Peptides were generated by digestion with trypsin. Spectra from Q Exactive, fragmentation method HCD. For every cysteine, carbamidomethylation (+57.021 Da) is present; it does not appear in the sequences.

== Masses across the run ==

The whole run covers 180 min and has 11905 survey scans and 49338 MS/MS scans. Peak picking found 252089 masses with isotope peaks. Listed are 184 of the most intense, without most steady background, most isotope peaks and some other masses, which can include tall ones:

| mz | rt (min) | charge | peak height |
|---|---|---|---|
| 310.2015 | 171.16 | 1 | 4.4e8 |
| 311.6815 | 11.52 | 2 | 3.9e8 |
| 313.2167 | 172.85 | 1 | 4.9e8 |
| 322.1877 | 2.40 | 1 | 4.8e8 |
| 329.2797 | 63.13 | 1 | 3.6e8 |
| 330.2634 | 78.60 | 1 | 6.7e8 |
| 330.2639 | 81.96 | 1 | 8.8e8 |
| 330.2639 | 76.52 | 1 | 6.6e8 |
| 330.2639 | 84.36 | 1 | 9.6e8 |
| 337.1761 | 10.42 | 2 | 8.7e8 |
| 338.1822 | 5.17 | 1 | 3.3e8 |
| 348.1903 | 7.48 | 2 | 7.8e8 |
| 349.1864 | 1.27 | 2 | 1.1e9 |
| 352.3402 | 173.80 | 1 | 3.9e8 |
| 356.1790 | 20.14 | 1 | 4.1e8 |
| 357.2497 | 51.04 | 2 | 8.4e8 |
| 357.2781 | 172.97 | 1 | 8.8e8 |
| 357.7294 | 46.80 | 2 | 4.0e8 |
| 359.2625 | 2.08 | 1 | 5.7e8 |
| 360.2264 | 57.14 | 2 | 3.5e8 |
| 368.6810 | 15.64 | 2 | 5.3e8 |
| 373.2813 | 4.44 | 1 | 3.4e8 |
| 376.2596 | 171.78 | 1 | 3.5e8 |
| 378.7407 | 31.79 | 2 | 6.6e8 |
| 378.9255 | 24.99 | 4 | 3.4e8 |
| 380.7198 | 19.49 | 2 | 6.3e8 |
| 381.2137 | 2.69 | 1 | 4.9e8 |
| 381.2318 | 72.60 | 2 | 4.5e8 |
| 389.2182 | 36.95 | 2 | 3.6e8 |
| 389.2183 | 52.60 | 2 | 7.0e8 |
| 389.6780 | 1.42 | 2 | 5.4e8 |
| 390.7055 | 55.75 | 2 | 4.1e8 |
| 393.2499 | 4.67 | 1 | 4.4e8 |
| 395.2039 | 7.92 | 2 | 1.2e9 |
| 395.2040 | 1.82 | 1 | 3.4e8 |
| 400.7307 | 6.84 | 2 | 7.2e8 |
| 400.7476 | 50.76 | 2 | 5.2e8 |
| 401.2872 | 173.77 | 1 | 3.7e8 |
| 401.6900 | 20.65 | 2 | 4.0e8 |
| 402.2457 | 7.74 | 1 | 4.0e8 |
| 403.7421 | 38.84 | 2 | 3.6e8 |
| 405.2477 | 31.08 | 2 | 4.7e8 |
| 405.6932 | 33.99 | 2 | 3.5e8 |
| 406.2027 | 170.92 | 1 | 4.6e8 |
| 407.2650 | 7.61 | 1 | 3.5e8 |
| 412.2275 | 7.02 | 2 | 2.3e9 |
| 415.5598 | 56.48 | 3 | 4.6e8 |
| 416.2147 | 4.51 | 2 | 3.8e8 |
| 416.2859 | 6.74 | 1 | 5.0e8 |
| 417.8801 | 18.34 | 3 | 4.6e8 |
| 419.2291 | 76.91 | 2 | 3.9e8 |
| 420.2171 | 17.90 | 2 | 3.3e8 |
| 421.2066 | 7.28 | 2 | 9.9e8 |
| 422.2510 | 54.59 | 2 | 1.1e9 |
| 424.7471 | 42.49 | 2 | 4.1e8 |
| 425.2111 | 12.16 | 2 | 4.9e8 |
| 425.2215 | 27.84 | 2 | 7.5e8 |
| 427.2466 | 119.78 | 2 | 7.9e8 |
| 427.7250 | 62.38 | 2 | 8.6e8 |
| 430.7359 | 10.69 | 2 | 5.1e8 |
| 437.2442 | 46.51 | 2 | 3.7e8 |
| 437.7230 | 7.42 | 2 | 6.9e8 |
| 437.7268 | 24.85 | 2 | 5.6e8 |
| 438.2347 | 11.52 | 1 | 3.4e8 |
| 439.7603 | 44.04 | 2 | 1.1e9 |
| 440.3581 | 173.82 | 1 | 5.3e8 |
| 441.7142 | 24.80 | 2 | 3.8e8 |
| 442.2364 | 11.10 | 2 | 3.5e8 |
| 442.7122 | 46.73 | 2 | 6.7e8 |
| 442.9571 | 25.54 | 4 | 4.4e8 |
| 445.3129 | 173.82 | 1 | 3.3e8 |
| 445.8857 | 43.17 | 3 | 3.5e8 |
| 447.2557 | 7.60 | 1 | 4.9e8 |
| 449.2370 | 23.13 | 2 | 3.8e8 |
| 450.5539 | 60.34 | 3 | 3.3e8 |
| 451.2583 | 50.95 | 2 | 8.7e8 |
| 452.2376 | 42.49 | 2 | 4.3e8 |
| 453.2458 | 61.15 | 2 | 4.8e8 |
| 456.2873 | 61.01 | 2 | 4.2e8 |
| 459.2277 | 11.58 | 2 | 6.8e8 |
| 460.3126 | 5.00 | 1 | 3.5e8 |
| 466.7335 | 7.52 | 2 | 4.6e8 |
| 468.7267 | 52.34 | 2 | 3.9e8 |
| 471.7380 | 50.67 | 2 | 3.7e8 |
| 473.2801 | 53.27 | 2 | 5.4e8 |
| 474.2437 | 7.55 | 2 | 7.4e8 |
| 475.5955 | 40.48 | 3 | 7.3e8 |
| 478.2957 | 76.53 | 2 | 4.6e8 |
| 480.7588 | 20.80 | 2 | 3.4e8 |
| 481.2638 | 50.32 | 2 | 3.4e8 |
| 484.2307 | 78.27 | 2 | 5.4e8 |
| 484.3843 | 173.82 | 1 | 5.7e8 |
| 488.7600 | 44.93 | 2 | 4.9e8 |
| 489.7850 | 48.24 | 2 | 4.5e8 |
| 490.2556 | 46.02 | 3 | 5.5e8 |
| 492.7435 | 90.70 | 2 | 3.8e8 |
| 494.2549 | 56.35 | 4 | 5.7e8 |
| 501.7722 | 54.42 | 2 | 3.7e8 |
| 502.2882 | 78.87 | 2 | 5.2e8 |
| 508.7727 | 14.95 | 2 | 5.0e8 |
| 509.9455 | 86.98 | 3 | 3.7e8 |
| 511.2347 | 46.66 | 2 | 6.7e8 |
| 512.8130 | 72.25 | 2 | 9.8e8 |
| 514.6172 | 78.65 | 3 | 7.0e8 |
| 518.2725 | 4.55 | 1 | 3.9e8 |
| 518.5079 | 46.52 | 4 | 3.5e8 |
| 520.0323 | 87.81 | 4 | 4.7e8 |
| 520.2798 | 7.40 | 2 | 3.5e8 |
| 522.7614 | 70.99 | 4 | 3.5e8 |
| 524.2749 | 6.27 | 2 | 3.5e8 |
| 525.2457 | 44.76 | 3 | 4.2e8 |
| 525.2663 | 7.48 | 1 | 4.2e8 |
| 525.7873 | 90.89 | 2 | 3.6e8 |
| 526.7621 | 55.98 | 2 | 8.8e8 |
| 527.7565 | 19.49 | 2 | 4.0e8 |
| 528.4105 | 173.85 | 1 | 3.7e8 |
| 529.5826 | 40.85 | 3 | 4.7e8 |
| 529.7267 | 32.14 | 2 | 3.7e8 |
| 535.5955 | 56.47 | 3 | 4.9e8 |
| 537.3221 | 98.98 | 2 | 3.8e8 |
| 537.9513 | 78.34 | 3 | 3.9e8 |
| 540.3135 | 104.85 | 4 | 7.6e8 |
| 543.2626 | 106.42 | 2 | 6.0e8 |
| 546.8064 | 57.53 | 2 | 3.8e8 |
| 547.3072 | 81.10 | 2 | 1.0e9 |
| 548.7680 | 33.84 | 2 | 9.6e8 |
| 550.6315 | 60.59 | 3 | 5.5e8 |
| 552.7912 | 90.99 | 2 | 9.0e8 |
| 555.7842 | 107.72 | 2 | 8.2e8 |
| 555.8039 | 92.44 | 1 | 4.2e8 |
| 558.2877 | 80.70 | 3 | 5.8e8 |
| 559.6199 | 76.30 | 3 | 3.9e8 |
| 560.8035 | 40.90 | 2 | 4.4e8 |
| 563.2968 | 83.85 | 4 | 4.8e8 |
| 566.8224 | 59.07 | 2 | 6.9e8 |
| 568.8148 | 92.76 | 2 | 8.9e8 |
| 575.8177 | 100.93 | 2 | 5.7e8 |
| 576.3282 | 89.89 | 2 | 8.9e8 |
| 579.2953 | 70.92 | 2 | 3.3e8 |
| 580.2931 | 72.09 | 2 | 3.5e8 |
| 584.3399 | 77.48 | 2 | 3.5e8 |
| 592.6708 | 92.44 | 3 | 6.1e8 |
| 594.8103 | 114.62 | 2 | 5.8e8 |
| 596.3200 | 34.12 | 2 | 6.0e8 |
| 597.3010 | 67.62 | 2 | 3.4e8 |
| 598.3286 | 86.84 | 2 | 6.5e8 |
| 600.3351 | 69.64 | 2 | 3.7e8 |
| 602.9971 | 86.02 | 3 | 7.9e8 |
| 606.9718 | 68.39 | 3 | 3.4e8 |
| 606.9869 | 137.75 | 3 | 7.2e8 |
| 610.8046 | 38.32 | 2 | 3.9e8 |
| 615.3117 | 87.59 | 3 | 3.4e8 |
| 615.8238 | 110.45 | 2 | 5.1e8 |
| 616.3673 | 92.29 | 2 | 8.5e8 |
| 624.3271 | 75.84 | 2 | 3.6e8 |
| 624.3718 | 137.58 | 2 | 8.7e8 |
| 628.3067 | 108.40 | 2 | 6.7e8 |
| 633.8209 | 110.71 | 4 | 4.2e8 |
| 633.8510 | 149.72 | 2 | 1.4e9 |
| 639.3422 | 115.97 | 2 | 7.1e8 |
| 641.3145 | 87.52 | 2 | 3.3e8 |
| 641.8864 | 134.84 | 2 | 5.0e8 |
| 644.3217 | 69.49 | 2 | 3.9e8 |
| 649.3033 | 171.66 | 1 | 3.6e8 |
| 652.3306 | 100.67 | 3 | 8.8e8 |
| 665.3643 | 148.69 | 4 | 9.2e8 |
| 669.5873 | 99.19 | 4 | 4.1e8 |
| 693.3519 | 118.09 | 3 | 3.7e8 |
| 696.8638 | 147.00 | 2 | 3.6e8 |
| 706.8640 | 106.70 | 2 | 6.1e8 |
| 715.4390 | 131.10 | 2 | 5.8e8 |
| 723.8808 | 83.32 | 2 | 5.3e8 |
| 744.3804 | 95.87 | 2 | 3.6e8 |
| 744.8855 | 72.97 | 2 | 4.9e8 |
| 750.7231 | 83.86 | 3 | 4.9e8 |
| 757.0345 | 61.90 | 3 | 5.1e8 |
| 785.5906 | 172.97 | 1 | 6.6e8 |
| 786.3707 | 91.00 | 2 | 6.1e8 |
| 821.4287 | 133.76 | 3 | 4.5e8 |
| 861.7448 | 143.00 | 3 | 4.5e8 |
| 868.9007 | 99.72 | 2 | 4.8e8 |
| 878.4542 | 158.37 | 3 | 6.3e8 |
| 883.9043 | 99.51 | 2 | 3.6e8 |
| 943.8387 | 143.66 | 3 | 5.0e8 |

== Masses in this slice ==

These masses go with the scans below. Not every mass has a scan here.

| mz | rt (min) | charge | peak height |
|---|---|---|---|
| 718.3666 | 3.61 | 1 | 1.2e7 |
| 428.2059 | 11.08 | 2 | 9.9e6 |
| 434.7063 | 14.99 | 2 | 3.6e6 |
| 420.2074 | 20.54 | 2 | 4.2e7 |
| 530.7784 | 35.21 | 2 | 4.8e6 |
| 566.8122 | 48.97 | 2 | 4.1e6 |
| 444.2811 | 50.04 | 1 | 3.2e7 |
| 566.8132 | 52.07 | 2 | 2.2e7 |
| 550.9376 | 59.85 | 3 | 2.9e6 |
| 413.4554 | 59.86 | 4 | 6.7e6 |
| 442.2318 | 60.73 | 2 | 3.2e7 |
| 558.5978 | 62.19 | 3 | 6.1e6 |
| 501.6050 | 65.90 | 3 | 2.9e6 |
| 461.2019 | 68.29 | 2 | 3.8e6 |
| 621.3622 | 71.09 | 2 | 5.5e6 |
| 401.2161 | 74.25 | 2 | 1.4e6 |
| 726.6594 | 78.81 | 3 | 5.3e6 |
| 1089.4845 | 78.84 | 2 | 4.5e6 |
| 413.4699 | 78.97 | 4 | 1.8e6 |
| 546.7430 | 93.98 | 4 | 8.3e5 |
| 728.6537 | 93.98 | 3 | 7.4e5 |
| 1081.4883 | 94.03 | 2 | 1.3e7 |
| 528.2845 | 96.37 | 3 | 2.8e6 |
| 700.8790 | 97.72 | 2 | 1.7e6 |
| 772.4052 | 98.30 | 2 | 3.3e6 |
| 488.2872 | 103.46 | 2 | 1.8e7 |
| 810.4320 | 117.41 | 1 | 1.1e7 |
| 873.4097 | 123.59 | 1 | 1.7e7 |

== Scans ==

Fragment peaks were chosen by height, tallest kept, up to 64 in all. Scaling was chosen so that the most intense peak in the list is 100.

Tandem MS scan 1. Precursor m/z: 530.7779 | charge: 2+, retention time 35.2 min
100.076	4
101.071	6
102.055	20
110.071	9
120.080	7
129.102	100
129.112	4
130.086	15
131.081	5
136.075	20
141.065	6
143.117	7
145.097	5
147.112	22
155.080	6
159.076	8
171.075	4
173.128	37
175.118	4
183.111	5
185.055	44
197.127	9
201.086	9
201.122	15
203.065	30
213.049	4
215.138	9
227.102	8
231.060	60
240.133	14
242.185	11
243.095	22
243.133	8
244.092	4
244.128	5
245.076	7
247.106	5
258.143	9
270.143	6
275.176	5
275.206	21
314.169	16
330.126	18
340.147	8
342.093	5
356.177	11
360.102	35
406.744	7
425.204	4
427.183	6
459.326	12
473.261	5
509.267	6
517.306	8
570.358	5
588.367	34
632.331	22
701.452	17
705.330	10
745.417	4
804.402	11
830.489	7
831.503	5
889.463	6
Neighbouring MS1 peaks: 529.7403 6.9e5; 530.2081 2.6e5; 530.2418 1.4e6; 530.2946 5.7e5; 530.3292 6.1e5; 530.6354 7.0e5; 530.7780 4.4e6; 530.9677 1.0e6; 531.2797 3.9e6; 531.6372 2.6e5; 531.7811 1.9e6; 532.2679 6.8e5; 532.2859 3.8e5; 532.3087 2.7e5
Peptide call: DDEIEALKK
P(correct): 99%
Peak identities:
imm E: 102.055
y1-H2O: 129.102
y1-NH3: 130.086
y1: 147.112
a2: 203.065
b2-H2O: 213.049
b2: 231.060
y2: 275.206
internal IEA: 314.169
b3-H2O: 342.093
b3: 360.102
y7-H2O 2+: 406.744
y4: 459.326
y8 2+: 473.261
y5-H2O: 570.358
y5: 588.367
y6: 701.452
y7: 830.489

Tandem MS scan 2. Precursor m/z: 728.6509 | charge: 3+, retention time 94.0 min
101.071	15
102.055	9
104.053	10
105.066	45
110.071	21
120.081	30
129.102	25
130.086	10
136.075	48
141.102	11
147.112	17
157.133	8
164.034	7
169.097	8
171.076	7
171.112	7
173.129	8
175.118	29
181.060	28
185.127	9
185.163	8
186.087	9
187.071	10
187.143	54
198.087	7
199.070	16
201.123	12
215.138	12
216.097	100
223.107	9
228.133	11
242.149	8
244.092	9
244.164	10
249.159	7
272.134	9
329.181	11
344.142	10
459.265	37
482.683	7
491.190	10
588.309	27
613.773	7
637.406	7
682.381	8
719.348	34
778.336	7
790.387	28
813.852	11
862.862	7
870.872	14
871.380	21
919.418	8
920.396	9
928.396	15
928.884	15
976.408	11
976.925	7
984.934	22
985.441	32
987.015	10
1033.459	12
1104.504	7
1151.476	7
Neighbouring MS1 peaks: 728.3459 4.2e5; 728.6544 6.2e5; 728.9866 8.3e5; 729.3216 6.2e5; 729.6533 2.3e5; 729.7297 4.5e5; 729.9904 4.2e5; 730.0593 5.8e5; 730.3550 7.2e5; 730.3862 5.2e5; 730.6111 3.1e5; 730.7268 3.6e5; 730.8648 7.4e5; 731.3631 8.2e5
Peptide call: SQLDNAQSDVANEAMEGINR + a sodium ion in place of a proton (+21.982 Da) (site open)
P(correct): 90%
Peak identities:
imm Q: 101.071
imm E: 102.055
imm M: 104.053
internal VA: 171.112
y1: 175.118
internal NA: 186.087
internal EG: 187.071
b2-H2O: 198.087
b2-NH3: 199.070
b2: 216.097
internal IN: 228.133
internal QL: 242.149
internal NE: 244.092
y2-NH3: 272.134
b3: 329.181
y4: 459.265
y5: 588.309
y6: 719.348
y14 2+: 778.336
y7: 790.387
y15 2+: 813.852
y16 2+: 870.872
y16 2+ isotope: 871.380
y8: 919.418
y17 2+: 928.396
y18-NH3 2+: 976.408
y18 2+: 984.934
y18 2+ isotope: 985.441
y9: 1033.459
y10: 1104.504
b11: 1151.476

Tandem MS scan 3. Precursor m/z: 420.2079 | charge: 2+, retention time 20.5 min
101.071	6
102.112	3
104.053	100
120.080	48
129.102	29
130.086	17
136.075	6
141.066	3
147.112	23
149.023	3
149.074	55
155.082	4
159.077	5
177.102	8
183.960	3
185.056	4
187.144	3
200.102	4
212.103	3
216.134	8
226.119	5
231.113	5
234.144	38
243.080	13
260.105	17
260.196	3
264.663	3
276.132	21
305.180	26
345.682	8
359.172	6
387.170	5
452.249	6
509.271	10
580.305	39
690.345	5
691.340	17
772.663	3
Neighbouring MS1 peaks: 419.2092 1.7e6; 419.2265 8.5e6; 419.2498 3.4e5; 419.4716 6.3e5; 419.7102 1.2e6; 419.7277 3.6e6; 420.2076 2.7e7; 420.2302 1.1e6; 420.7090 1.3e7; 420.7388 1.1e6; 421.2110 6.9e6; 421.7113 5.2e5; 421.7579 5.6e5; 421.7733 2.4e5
Peptide call: MQAGFASK
P(correct): 99%
Peak identities:
imm Q: 101.071
imm M: 104.053
imm F: 120.080
y1-H2O: 129.102
y1-NH3: 130.086
internal AS-H2O: 141.066
y1: 147.112
internal AS: 159.077
internal QA: 200.102
y2-H2O: 216.134
y2: 234.144
b2-NH3: 243.080
b2: 260.105
internal AGF: 276.132
y3: 305.180
y7-H2O 2+: 345.682
y4: 452.249
y5: 509.271
y6: 580.305
y7-NH3: 691.340

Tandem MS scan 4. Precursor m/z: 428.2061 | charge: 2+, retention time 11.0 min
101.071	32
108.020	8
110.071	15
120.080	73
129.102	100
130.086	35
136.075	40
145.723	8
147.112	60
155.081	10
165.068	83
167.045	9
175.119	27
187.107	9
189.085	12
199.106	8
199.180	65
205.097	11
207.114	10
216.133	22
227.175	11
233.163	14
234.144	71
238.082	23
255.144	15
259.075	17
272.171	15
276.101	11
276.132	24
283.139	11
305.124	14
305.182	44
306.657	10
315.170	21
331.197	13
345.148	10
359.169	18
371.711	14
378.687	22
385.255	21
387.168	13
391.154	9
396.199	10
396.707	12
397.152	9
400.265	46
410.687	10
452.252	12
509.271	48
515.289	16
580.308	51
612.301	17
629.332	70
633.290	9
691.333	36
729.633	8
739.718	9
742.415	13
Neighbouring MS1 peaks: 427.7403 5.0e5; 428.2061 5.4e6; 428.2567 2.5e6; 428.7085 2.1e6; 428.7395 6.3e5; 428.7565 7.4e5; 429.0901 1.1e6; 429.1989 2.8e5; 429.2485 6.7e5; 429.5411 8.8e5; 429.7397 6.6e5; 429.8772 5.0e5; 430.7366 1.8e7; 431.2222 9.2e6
Relative to scan 3, the neutral mass is about 16.00 Da heavier. Recurring here: scan 3's y1, y2, y3, y4, y5 and y6. Moved by the same mass: scan 3's b2 to 276.101.
Peptide call: M[+15.9949]QAGFASK
P(correct): 99%
Peak identities:
imm Q: 101.071
imm F: 120.080
y1-H2O: 129.102
y1-NH3: 130.086
y1: 147.112
y2-H2O: 216.133
y2: 234.144
b2-NH3: 259.075
b2: 276.101
internal AGF: 276.132
b3-CH4SO: 283.139
y3: 305.182
y4: 452.252
y5: 509.271
y6: 580.308
y7-NH3: 691.333

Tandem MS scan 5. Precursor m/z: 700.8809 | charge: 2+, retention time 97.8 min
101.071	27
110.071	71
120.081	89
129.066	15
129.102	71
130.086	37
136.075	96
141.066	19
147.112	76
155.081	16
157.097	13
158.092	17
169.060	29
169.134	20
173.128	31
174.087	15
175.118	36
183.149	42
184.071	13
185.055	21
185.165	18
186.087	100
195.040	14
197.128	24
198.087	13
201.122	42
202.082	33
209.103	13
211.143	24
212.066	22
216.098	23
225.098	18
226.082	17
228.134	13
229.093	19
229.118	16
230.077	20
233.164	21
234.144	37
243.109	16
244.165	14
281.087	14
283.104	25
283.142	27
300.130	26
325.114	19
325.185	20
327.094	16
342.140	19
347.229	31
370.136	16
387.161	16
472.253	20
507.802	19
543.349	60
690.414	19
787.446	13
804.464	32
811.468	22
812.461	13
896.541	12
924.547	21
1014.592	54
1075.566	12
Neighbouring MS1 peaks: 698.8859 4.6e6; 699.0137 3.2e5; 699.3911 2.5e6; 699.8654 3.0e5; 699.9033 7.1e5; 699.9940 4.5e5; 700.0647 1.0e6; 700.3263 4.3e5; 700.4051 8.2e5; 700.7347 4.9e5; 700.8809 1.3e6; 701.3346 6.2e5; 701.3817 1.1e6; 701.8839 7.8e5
Peptide call: ANNSPINFPVLSK
P(correct): 99%
Peak identities:
imm F: 120.081
y1-H2O: 129.102
y1-NH3: 130.086
y1: 147.112
a2: 158.092
b2-NH3: 169.060
b2: 186.087
y2: 234.144
b3-NH3: 283.104
b3: 300.130
internal PIN: 325.185
y3: 347.229
b4-NH3: 370.136
b4: 387.161
internal PINF: 472.253
y9 2+: 507.802
y5: 543.349
y6: 690.414
y7: 804.464
y9: 1014.592

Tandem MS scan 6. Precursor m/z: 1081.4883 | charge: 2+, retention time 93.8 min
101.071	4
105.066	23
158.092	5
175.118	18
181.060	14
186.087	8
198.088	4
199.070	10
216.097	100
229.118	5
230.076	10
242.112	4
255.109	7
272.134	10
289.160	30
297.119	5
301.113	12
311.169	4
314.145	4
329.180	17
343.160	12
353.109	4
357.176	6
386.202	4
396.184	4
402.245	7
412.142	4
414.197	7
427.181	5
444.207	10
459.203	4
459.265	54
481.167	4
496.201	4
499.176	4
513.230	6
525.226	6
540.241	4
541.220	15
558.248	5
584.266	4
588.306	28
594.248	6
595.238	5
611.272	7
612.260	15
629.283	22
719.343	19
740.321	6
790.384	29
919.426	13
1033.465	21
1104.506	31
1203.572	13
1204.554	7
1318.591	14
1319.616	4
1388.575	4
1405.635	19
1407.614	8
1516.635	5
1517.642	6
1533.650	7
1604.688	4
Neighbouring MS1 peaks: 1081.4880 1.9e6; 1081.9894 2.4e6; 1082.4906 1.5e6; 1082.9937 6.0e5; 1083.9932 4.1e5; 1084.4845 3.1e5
Relative to scan 2, the neutral mass is about 21.97 Da lighter. Recurring here: scan 2's y1, y4, y5, y6, y7, y8, y9 and y10.
Peptide call: SQLDNAQSDVANEAMEGINR
P(correct): 99%
Peak identities:
imm Q: 101.071
y1-NH3: 158.092
y1: 175.118
internal NA: 186.087
b2-H2O: 198.088
b2-NH3: 199.070
b2: 216.097
internal LD: 229.118
internal DN: 230.076
y2-NH3: 272.134
y2: 289.160
internal DNA: 301.113
b3-H2O: 311.169
internal NAQ: 314.145
b3: 329.180
internal LDN: 343.160
internal QLD: 357.176
y3: 402.245
internal LDNA: 414.197
b4-NH3: 427.181
b4: 444.207
y4: 459.265
b5-H2O: 540.241
b5-NH3: 541.220
b5: 558.248
y5: 588.306
b6-H2O: 611.272
b6-NH3: 612.260
b6: 629.283
y6: 719.343
b7-NH3: 740.321
y7: 790.384
y8: 919.426
y9: 1033.465
y10: 1104.506
y11: 1203.572
y12: 1318.591
y13: 1405.635

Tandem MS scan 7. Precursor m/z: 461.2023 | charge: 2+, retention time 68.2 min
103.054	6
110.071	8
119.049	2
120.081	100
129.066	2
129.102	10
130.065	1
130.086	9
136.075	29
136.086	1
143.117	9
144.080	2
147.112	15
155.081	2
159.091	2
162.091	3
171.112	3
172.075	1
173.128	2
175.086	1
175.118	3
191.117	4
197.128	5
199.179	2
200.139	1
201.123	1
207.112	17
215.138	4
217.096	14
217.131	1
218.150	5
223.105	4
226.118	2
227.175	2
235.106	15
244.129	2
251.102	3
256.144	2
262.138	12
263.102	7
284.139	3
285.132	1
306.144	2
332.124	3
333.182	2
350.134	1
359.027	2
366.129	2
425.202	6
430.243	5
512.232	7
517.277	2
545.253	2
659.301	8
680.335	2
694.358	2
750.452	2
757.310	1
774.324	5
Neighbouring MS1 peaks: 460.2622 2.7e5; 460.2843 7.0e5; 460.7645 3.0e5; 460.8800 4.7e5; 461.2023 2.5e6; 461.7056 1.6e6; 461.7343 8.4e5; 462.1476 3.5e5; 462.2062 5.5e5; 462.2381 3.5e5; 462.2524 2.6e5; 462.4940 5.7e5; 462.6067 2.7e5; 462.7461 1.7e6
Peptide call: FDFSYDK
P(correct): 99%
Peak identities:
imm F: 120.081
y1-H2O: 129.102
y1-NH3: 130.086
imm Y: 136.075
y1: 147.112
internal SY-CO: 223.105
a2: 235.106
y2-H2O: 244.129
internal SY: 251.102
y2: 262.138
b2: 263.102
internal DFS-H2O: 332.124
internal DFS: 350.134
internal SYD: 366.129
y3: 425.202
y4: 512.232
y5: 659.301
y6: 774.324

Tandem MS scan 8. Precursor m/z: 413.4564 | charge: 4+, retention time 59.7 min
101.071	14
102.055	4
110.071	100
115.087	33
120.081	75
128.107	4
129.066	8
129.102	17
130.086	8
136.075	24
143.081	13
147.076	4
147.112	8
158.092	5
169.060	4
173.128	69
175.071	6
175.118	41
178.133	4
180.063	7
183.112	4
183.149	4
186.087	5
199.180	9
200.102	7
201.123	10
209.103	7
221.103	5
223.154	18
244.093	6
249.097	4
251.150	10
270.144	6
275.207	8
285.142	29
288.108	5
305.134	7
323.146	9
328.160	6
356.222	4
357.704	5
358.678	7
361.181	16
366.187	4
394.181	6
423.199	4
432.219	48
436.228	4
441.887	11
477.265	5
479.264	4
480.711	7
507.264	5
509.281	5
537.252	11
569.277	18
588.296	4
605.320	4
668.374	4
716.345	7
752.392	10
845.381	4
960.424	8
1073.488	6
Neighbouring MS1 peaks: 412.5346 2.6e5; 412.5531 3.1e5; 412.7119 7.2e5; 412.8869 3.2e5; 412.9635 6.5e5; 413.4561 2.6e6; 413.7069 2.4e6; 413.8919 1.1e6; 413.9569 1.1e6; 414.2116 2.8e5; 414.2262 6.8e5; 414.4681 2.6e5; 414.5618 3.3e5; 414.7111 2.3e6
Peptide call: AAGQHIIDEFHAADR
P(correct): 99%
Peak identities:
imm Q: 101.071
imm E: 102.055
imm H: 110.071
a2: 115.087
imm F: 120.081
internal AG: 129.066
b2: 143.081
y1-NH3: 158.092
y1: 175.118
internal GQ: 186.087
b3: 200.102
internal HA: 209.103
internal HI-CO: 223.154
internal HI: 251.150
y5 2+: 285.142
internal GQH: 323.146
b4: 328.160
y6 2+: 358.678
y3: 361.181
internal AGQH: 394.181
y7 2+: 423.199
y4: 432.219
internal GQHI: 436.228
y11 3+: 441.887
y8 2+: 480.711
y9 2+: 537.252
y5: 569.277
y6: 716.345
y7: 845.381
y9: 1073.488

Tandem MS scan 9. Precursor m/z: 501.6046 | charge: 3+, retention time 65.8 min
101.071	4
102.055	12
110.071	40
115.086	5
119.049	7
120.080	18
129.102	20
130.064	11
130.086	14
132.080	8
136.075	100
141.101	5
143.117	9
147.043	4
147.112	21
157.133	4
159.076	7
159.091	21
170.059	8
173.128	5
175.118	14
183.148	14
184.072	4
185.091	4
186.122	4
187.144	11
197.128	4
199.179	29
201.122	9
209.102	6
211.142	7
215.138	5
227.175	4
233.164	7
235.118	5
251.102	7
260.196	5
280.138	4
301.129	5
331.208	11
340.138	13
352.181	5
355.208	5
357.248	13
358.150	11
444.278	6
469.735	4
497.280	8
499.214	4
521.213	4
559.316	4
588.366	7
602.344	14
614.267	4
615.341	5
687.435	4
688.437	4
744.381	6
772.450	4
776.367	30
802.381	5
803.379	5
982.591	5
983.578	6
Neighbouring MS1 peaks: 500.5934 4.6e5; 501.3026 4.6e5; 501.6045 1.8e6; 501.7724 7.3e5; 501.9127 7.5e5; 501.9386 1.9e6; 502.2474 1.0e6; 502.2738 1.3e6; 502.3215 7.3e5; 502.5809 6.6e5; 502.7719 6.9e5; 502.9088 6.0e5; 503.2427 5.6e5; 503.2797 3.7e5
Peptide call: YGYHPLAVSASPIK
P(correct): 99%
Peak identities:
imm H: 110.071
y1-H2O: 129.102
y1-NH3: 130.086
imm Y: 136.075
y1: 147.112
y2: 260.196
y3: 357.248
internal GYH: 358.150
y4: 444.278
b4: 521.213
y6: 602.344
y8: 772.450
b7: 802.381
y10: 982.591

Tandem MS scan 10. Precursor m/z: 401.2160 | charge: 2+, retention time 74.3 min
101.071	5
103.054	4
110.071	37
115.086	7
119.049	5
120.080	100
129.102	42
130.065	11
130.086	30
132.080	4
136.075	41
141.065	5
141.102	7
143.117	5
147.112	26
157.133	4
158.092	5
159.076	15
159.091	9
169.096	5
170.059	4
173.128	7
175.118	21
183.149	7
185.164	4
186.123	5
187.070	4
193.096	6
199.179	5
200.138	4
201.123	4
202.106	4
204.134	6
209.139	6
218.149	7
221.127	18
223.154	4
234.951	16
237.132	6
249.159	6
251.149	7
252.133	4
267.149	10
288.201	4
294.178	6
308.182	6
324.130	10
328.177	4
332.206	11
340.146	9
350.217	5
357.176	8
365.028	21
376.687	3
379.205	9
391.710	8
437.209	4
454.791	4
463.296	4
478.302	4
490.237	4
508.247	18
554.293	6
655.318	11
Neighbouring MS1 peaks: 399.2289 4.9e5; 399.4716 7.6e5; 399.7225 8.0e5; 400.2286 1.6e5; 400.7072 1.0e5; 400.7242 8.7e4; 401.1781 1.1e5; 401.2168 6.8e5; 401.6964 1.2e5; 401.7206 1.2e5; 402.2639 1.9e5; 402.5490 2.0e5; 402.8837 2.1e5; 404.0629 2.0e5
Peptide call: DAHLFAK
P(correct): 90%
Peak identities:
imm H: 110.071
imm F: 120.080
y1-H2O: 129.102
y1-NH3: 130.086
y1: 147.112
a2: 159.076
b2: 187.070
y2-H2O: 200.138
y2-NH3: 201.123
y2: 218.149
y5 2+: 308.182
b3: 324.130
b4: 437.209
y4: 478.302
b6: 655.318

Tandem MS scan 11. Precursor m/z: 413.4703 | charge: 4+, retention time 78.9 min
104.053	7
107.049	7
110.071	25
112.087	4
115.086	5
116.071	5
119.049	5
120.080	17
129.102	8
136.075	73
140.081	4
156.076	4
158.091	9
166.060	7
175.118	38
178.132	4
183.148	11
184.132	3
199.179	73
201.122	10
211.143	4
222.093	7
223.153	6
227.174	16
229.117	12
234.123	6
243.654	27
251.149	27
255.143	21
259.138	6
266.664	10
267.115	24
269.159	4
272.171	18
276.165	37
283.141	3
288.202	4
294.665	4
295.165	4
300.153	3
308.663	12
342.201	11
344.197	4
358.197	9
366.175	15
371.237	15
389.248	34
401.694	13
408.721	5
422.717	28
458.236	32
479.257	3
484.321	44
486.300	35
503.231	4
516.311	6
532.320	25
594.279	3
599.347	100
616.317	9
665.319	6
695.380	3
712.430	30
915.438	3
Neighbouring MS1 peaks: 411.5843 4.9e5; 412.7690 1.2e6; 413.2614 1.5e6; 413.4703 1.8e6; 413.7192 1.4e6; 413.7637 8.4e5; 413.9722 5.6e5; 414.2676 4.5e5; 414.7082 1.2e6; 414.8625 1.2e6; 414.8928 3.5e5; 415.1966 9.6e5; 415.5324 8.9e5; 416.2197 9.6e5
Peptide call: unidentified

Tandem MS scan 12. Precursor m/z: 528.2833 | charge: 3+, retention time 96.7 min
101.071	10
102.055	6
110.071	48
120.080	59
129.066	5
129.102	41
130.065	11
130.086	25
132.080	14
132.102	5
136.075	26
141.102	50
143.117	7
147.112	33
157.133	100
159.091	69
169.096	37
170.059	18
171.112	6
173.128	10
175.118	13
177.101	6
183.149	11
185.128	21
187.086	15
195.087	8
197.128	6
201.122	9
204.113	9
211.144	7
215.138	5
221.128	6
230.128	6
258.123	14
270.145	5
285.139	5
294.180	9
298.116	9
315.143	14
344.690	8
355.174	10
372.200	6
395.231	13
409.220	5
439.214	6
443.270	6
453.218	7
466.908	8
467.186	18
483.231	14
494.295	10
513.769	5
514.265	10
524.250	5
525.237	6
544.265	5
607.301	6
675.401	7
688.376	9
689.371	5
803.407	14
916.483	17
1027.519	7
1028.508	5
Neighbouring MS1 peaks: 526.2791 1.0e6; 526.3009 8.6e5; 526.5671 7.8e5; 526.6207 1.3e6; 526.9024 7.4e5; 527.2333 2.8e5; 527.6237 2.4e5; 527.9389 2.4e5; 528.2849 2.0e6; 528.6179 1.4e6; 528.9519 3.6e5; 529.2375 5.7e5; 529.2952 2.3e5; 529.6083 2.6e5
Peptide call: AIPAWQIDGHVTFK
P(correct): 99%
Peak identities:
imm Q: 101.071
imm H: 110.071
imm F: 120.080
y1-H2O: 129.102
y1-NH3: 130.086
internal PA-CO: 141.102
y1: 147.112
a2: 157.133
imm W: 159.091
internal PA: 169.096
internal VT-CO: 173.128
internal IP-CO: 183.149
b2: 185.128
internal GH: 195.087
internal VT: 201.122
internal IP: 211.144
internal AW-CO: 230.128
internal AW: 258.123
y2: 294.180
internal WQ: 315.143
y6 2+: 344.690
internal PAW: 355.174
y3: 395.231
y12 3+: 466.908
internal PAWQ: 483.231
y4: 494.295
y9-H2O 2+: 513.769
y9-NH3 2+: 514.265
y10-NH3 2+: 607.301
y6: 688.376
y7: 803.407
y8: 916.483
y9-NH3: 1027.519

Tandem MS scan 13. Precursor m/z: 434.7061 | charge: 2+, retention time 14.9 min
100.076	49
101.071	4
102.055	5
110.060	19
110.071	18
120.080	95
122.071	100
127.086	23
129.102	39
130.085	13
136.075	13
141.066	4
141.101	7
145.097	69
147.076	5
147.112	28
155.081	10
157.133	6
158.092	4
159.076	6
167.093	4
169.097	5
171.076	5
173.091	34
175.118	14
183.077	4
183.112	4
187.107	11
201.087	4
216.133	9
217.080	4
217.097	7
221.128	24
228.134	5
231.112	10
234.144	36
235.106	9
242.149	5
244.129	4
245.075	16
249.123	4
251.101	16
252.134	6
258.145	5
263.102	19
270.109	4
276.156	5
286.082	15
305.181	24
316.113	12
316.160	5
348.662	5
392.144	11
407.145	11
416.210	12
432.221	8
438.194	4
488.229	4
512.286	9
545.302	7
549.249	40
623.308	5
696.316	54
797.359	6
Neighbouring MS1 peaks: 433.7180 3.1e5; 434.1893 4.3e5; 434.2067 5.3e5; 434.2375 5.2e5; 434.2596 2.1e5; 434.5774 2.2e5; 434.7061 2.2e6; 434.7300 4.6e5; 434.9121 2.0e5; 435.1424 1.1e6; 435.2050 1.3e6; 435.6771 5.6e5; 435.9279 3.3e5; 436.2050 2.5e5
Peptide call: ATFDEASK
P(correct): 90%
Peak identities:
imm E: 102.055
imm F: 120.080
y1-H2O: 129.102
y1-NH3: 130.085
internal AS-H2O: 141.066
a2: 145.097
y1: 147.112
b2-H2O: 155.081
internal AS: 159.076
b2: 173.091
internal EA-H2O: 183.077
internal EA: 201.087
y2-H2O: 216.133
internal DE-CO: 217.080
internal TF-CO: 221.128
internal TF-H2O: 231.112
y2: 234.144
internal FD-CO: 235.106
internal DE: 245.075
internal TF: 249.123
internal FD: 263.102
y3: 305.181
internal DEA: 316.113
y6 2+: 348.662
internal FDE: 392.144
y4-H2O: 416.210
y5: 549.249
y6: 696.316
y7: 797.359

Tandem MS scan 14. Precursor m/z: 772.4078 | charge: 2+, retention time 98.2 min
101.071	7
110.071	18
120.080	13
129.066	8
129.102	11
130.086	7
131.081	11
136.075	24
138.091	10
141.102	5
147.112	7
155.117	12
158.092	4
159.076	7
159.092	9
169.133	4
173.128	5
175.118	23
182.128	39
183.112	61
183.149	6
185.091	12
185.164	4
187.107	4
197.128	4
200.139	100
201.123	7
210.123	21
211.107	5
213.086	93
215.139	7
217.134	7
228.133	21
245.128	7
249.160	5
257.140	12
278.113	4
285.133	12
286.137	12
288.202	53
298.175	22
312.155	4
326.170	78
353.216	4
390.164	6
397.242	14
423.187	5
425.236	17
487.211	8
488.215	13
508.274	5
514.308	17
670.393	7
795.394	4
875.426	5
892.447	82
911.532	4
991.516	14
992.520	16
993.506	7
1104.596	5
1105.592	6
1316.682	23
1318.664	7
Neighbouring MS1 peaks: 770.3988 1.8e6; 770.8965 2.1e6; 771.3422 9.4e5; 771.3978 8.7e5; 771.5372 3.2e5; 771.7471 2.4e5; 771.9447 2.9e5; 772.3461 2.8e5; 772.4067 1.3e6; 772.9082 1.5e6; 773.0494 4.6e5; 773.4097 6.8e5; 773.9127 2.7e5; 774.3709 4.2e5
Peptide call: QVPDIVPTQYDIR
P(correct): 99%
Peak identities:
a1: 101.071
imm Y: 136.075
y1-NH3: 158.092
y1: 175.118
a2: 200.139
b2-H2O: 210.123
b2-NH3: 211.107
b2: 228.133
y2: 288.202
internal VPT: 298.175
internal VPD: 312.155
internal PDI: 326.170
b4-NH3: 423.187
internal VPDI: 425.236
y6: 795.394
y7-NH3: 875.426
y7: 892.447
y8: 991.516
y8 isotope: 992.520
y9: 1104.596
y9 isotope: 1105.592
y11: 1316.682

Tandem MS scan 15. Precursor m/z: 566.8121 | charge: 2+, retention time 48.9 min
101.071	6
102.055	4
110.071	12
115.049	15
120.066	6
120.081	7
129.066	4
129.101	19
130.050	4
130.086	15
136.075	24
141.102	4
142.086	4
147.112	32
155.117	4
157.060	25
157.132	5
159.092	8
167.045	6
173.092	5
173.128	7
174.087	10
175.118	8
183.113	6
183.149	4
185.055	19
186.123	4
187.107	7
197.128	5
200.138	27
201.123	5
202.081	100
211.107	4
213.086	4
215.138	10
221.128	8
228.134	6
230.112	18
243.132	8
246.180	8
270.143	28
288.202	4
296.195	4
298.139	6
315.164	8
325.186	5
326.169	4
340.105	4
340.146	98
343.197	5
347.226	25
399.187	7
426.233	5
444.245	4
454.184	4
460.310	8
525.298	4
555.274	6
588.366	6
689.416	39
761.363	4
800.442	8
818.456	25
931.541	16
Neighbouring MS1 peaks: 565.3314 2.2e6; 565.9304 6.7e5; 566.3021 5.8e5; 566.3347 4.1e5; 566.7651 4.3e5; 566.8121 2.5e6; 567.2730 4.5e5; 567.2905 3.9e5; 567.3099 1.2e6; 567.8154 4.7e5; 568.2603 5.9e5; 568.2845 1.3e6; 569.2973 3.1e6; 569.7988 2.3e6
Peptide call: SNLETQLTVK
P(correct): 50%
Also possible: SNLETQITVK (50%)
Peak identities under the best match:
imm Q: 101.071
imm E: 102.055
y1-H2O: 129.101
y1-NH3: 130.086
y1: 147.112
internal TV-CO: 173.128
a2: 174.087
internal TV-H2O: 183.113
b2-NH3: 185.055
internal LT-H2O: 197.128
internal NL-CO: 200.138
internal TV: 201.123
b2: 202.081
internal LT: 215.138
internal NL: 228.134
internal TQ: 230.112
internal LE: 243.132
y2: 246.180
b3-NH3: 298.139
b3: 315.164
internal TQL-H2O: 325.186
internal TQL: 343.197
y3: 347.226
internal TQLT: 444.245
y4: 460.310
y5: 588.366
y6: 689.416
y7-H2O: 800.442
y7: 818.456
y8: 931.541

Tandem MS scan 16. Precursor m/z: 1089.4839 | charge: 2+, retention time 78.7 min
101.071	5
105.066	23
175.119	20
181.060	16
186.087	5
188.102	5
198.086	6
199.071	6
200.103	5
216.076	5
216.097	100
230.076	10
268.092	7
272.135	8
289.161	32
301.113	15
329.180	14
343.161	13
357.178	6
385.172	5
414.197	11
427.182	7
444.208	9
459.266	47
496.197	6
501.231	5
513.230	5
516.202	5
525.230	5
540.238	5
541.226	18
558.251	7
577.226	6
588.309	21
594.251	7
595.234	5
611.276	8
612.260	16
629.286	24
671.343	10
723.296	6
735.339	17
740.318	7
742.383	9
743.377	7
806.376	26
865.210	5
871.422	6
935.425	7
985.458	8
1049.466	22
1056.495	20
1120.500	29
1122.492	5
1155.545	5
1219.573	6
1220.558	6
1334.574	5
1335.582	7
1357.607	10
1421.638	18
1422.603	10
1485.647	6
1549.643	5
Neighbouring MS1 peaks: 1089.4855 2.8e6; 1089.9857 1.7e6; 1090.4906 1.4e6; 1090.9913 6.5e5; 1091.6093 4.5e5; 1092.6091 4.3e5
Relative to scan 6, the neutral mass is about 15.99 Da heavier. The peaks in common include scan 6's b3, b4, b5, b6, y1, y2, y4 and y5. Moved by the same mass: scan 6's y6 to 735.339, y7 to 806.376, y8 to 935.425, y9 to 1049.466, y10 to 1120.500.
Peptide call: SQLDNAQSDVANEAM[+15.9949]EGINR
P(correct): 99%
Peak identities:
imm Q: 101.071
y1: 175.119
internal NA: 186.087
a2: 188.102
b2-H2O: 198.086
b2-NH3: 199.071
internal AQ: 200.103
b2: 216.097
internal DN: 230.076
y2-NH3: 272.135
y2: 289.161
internal DNA: 301.113
b3: 329.180
internal LDN: 343.161
internal QLD: 357.178
internal LDNA: 414.197
b4-NH3: 427.182
b4: 444.208
y4: 459.266
b5-H2O: 540.238
b5-NH3: 541.226
b5: 558.251
y5: 588.309
b6-H2O: 611.276
b6-NH3: 612.260
b6: 629.286
y6-CH4SO: 671.343
y6: 735.339
b7-NH3: 740.318
y7-CH4SO: 742.383
y7: 806.376
y8-CH4SO: 871.422
y8: 935.425
y9: 1049.466
y10: 1120.500
y11: 1219.573
y13: 1421.638

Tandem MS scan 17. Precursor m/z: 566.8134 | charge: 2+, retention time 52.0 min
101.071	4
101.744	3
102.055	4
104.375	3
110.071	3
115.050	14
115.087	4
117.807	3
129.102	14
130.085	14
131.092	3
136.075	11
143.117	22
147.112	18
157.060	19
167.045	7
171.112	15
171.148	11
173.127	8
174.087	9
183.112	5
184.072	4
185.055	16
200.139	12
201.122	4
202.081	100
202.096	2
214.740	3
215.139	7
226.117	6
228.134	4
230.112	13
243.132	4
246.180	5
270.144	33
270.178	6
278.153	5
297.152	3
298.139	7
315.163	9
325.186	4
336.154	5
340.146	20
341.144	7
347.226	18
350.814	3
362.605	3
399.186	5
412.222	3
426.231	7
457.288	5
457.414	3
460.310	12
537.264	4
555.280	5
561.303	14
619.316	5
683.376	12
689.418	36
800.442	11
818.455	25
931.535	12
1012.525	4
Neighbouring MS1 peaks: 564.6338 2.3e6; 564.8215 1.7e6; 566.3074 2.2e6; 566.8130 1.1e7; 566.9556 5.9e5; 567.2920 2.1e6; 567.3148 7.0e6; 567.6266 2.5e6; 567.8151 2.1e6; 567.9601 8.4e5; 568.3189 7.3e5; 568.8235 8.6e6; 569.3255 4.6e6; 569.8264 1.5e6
Peptide call: SNLETQLTVK
P(correct): 50%
Also possible: SNLETQITVK (50%)
Peak identities under the best match:
imm Q: 101.071
imm E: 102.055
y1-H2O: 129.102
y1-NH3: 130.085
y1: 147.112
internal TV-CO: 173.127
a2: 174.087
internal TV-H2O: 183.112
b2-H2O: 184.072
b2-NH3: 185.055
internal NL-CO: 200.139
internal TV: 201.122
b2: 202.081
internal LT: 215.139
internal NL: 228.134
internal TQ: 230.112
internal LE: 243.132
y2: 246.180
b3-H2O: 297.152
b3-NH3: 298.139
b3: 315.163
y3: 347.226
y4: 460.310
y6: 689.418
y7-H2O: 800.442
y7: 818.455
y8: 931.535

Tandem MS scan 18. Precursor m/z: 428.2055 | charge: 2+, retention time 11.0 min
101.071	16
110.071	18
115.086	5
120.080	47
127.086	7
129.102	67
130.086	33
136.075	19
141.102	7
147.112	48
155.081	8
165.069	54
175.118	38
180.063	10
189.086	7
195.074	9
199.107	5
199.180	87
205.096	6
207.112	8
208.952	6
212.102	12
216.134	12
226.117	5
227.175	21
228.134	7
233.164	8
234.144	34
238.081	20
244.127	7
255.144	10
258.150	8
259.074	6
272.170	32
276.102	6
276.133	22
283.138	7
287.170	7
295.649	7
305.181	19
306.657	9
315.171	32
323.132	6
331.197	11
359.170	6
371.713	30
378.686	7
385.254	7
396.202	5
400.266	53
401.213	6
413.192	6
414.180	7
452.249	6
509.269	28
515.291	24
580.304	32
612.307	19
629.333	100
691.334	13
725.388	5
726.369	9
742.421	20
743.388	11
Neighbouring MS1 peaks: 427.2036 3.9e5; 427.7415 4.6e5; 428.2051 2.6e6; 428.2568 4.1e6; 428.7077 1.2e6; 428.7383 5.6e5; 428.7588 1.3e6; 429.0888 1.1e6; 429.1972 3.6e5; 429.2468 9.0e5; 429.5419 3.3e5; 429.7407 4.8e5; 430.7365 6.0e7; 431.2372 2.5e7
Same precursor as scan 4 and at about the same time. Recurring here: that scan's b2, y1, y2, y3, y4, y5 and y6.
Peptide call: M[+15.9949]QAGFASK
P(correct): 99%
Peak identities:
imm Q: 101.071
imm F: 120.080
y1-H2O: 129.102
y1-NH3: 130.086
y1: 147.112
b2-CH4SO: 212.102
y2-H2O: 216.134
y2: 234.144
b2-NH3: 259.074
b2: 276.102
internal AGF: 276.133
b3-CH4SO: 283.138
y3-H2O: 287.170
y3: 305.181
parent-CH4SO 2+: 396.202
y4: 452.249
y5: 509.269
y6: 580.304
y7-NH3: 691.334

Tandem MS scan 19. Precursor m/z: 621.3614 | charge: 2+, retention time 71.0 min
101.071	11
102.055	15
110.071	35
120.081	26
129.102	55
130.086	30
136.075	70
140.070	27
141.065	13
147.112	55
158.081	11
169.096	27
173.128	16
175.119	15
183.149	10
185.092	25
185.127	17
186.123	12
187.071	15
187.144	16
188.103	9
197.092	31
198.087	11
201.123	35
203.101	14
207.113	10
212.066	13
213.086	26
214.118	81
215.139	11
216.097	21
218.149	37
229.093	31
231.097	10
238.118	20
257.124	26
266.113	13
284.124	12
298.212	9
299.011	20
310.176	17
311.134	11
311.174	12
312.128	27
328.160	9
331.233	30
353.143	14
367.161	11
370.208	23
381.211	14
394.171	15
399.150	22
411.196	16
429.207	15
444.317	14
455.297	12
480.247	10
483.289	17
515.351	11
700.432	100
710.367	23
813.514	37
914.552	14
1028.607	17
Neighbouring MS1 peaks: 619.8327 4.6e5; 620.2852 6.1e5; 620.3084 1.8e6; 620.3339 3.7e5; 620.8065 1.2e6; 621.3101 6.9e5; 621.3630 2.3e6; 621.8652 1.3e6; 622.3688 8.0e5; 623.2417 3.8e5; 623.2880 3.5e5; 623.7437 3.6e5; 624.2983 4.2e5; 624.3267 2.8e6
Peptide call: VNNTIGQALLAK
P(correct): 99%
Peak identities:
imm Q: 101.071
y1-H2O: 129.102
y1-NH3: 130.086
y1: 147.112
a2: 186.123
b2-NH3: 197.092
y2-NH3: 201.123
b2: 214.118
y2: 218.149
internal GQA: 257.124
internal ALL: 298.212
b3-NH3: 311.134
b3: 328.160
y3: 331.233
internal IGQA: 370.208
b4-H2O: 411.196
b4: 429.207
y4: 444.317
y5: 515.351
y7: 700.432
y8: 813.514
y10: 1028.607

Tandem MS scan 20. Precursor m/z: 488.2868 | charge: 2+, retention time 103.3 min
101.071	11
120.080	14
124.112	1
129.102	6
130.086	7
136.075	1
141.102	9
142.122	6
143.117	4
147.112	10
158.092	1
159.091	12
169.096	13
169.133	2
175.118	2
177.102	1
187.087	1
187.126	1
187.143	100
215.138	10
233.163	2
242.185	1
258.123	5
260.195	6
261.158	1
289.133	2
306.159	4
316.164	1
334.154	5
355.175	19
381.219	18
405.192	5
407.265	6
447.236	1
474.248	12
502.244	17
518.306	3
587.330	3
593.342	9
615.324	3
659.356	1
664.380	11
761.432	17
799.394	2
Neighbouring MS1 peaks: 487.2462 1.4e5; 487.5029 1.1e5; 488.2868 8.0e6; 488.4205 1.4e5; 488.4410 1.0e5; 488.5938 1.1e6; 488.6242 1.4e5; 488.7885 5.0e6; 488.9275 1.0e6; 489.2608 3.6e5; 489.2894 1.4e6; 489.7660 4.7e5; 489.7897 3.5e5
Peptide call: TIPAWFIK
P(correct): 99%
Peak identities:
imm F: 120.080
y1-H2O: 129.102
y1-NH3: 130.086
internal PA-CO: 141.102
y1: 147.112
imm W: 159.091
internal PA: 169.096
a2: 187.143
b2: 215.138
internal FI-CO: 233.163
y2-H2O: 242.185
internal AW: 258.123
y2: 260.195
internal FI: 261.158
internal WF-CO: 306.159
internal WF: 334.154
internal PAW: 355.175
y6 2+: 381.219
internal AWF: 405.192
y3: 407.265
internal WFI: 447.236
internal PAWF: 502.244
y4: 593.342
internal PAWFI: 615.324
y5: 664.380
y6: 761.432

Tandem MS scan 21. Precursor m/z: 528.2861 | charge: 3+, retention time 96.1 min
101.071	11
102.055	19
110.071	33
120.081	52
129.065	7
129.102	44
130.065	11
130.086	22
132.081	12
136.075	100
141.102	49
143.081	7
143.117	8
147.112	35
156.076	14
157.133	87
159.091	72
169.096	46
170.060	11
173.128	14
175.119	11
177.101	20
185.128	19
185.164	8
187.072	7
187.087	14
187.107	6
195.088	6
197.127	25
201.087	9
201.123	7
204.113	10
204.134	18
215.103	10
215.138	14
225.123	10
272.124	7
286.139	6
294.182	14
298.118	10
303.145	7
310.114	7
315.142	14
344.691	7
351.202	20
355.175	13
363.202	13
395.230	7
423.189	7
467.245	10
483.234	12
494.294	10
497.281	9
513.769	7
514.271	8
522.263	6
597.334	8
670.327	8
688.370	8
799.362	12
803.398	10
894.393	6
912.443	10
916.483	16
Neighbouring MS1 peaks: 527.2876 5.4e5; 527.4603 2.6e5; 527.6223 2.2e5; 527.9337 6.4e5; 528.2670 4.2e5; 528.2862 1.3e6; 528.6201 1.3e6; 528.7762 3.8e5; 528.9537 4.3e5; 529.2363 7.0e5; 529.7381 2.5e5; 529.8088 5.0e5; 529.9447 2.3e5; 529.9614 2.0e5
The same precursor as scan 12. Recurring here: scan 12's y1, y2, y3, y4, y6, y6 2+, y7 and y8.
Peptide call: AIPAWQIDGHVTFK
P(correct): 99%
Peak identities:
imm Q: 101.071
imm H: 110.071
imm F: 120.081
y1-H2O: 129.102
y1-NH3: 130.086
y1: 147.112
a2: 157.133
imm W: 159.091
b2: 185.128
internal IDG: 286.139
y2: 294.182
internal DGH: 310.114
y6 2+: 344.691
internal PAW: 355.175
y3: 395.230
internal PAWQ: 483.234
y4: 494.294
y9-H2O 2+: 513.769
y9-H2O 2+ isotope: 514.271
y6: 688.370
y7: 803.398
y8: 916.483

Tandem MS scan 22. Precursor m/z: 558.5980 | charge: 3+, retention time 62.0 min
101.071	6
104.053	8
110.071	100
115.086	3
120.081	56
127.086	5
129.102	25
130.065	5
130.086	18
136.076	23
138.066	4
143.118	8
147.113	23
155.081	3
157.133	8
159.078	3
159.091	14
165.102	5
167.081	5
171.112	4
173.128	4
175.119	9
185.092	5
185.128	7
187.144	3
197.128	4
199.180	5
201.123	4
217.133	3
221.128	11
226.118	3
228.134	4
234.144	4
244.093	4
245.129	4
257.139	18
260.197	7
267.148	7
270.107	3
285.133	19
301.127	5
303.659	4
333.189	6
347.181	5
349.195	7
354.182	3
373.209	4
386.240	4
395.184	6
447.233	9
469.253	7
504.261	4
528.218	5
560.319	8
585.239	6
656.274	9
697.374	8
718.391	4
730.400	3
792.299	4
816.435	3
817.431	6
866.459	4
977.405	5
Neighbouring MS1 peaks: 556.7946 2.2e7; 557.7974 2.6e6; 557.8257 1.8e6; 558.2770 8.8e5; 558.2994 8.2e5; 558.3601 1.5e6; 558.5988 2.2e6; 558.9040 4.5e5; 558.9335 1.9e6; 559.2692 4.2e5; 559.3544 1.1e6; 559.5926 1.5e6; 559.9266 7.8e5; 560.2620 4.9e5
Peptide call: HFQDGAASYHINWK
P(correct): 99%
Peak identities:
imm Q: 101.071
imm H: 110.071
imm F: 120.081
y1-H2O: 129.102
y1-NH3: 130.086
imm Y: 136.076
y1: 147.113
imm W: 159.091
internal IN: 228.134
internal QD: 244.093
a2: 257.139
b2: 285.133
internal YH: 301.127
y2: 333.189
y5 2+: 349.195
b3-H2O: 395.184
y3: 447.233
b4: 528.218
y4: 560.319
b5: 585.239
b6: 656.274
y5: 697.374
b9: 977.405

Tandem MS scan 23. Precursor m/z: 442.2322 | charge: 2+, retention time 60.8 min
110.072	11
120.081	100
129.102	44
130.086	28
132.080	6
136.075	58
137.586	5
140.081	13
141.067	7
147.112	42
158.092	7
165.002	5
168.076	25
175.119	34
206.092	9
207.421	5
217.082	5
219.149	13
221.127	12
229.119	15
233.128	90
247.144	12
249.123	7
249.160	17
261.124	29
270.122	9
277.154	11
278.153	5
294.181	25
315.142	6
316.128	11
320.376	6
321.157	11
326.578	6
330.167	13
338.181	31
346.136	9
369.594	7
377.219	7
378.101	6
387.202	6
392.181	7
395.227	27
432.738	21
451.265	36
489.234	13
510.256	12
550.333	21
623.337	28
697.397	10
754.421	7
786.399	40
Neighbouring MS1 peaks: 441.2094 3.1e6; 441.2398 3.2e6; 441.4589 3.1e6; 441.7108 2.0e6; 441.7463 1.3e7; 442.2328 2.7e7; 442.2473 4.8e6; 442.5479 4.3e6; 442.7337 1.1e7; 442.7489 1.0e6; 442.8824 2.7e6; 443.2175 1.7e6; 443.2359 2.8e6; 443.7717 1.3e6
Peptide call: PYLDTFK
P(correct): 99%
Peak identities:
imm F: 120.081
y1-H2O: 129.102
y1-NH3: 130.086
imm Y: 136.075
y1: 147.112
internal DT: 217.082
internal TF-CO: 221.127
internal LD: 229.119
a2: 233.128
internal TF: 249.123
b2: 261.124
y2-NH3: 277.154
y2: 294.181
internal LDT: 330.167
y3-H2O: 377.219
internal YLD: 392.181
y3: 395.227
b4: 489.234
y4: 510.256
y5: 623.337
y6: 786.399

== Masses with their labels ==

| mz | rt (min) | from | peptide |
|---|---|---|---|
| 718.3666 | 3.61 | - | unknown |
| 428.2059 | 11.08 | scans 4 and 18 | M[+15.9949]QAGFASK |
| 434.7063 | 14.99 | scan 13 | ATFDEASK |
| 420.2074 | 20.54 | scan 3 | MQAGFASK |
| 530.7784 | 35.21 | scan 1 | DDEIEALKK |
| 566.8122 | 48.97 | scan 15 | SNLETQLTVK (I or L uncertain) |
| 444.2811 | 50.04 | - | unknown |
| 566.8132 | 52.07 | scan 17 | SNLETQLTVK (I or L uncertain) |
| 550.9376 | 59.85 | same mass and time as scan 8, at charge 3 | AAGQHIIDEFHAADR |
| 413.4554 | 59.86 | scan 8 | AAGQHIIDEFHAADR |
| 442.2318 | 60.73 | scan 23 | PYLDTFK |
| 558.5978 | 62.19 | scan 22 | HFQDGAASYHINWK |
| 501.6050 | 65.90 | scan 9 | YGYHPLAVSASPIK |
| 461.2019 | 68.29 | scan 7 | FDFSYDK |
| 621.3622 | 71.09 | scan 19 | VNNTIGQALLAK |
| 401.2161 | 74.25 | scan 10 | DAHLFAK |
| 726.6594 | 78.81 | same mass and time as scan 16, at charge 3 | SQLDNAQSDVANEAM[+15.9949]EGINR |
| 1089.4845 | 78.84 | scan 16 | SQLDNAQSDVANEAM[+15.9949]EGINR |
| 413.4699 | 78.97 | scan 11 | unknown |
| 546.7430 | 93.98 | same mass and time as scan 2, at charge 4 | SQLDNAQSDVANEAMEGINR with a sodium ion in place of a proton (+21.982 Da) (unlocalised) |
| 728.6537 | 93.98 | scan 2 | SQLDNAQSDVANEAMEGINR plus a sodium ion in place of a proton (+21.982 Da), site not determined |
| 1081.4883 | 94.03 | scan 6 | SQLDNAQSDVANEAMEGINR |
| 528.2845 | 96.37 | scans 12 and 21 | AIPAWQIDGHVTFK |
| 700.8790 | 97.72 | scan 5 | ANNSPINFPVLSK |
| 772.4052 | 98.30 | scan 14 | QVPDIVPTQYDIR |
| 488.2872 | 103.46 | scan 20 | TIPAWFIK |
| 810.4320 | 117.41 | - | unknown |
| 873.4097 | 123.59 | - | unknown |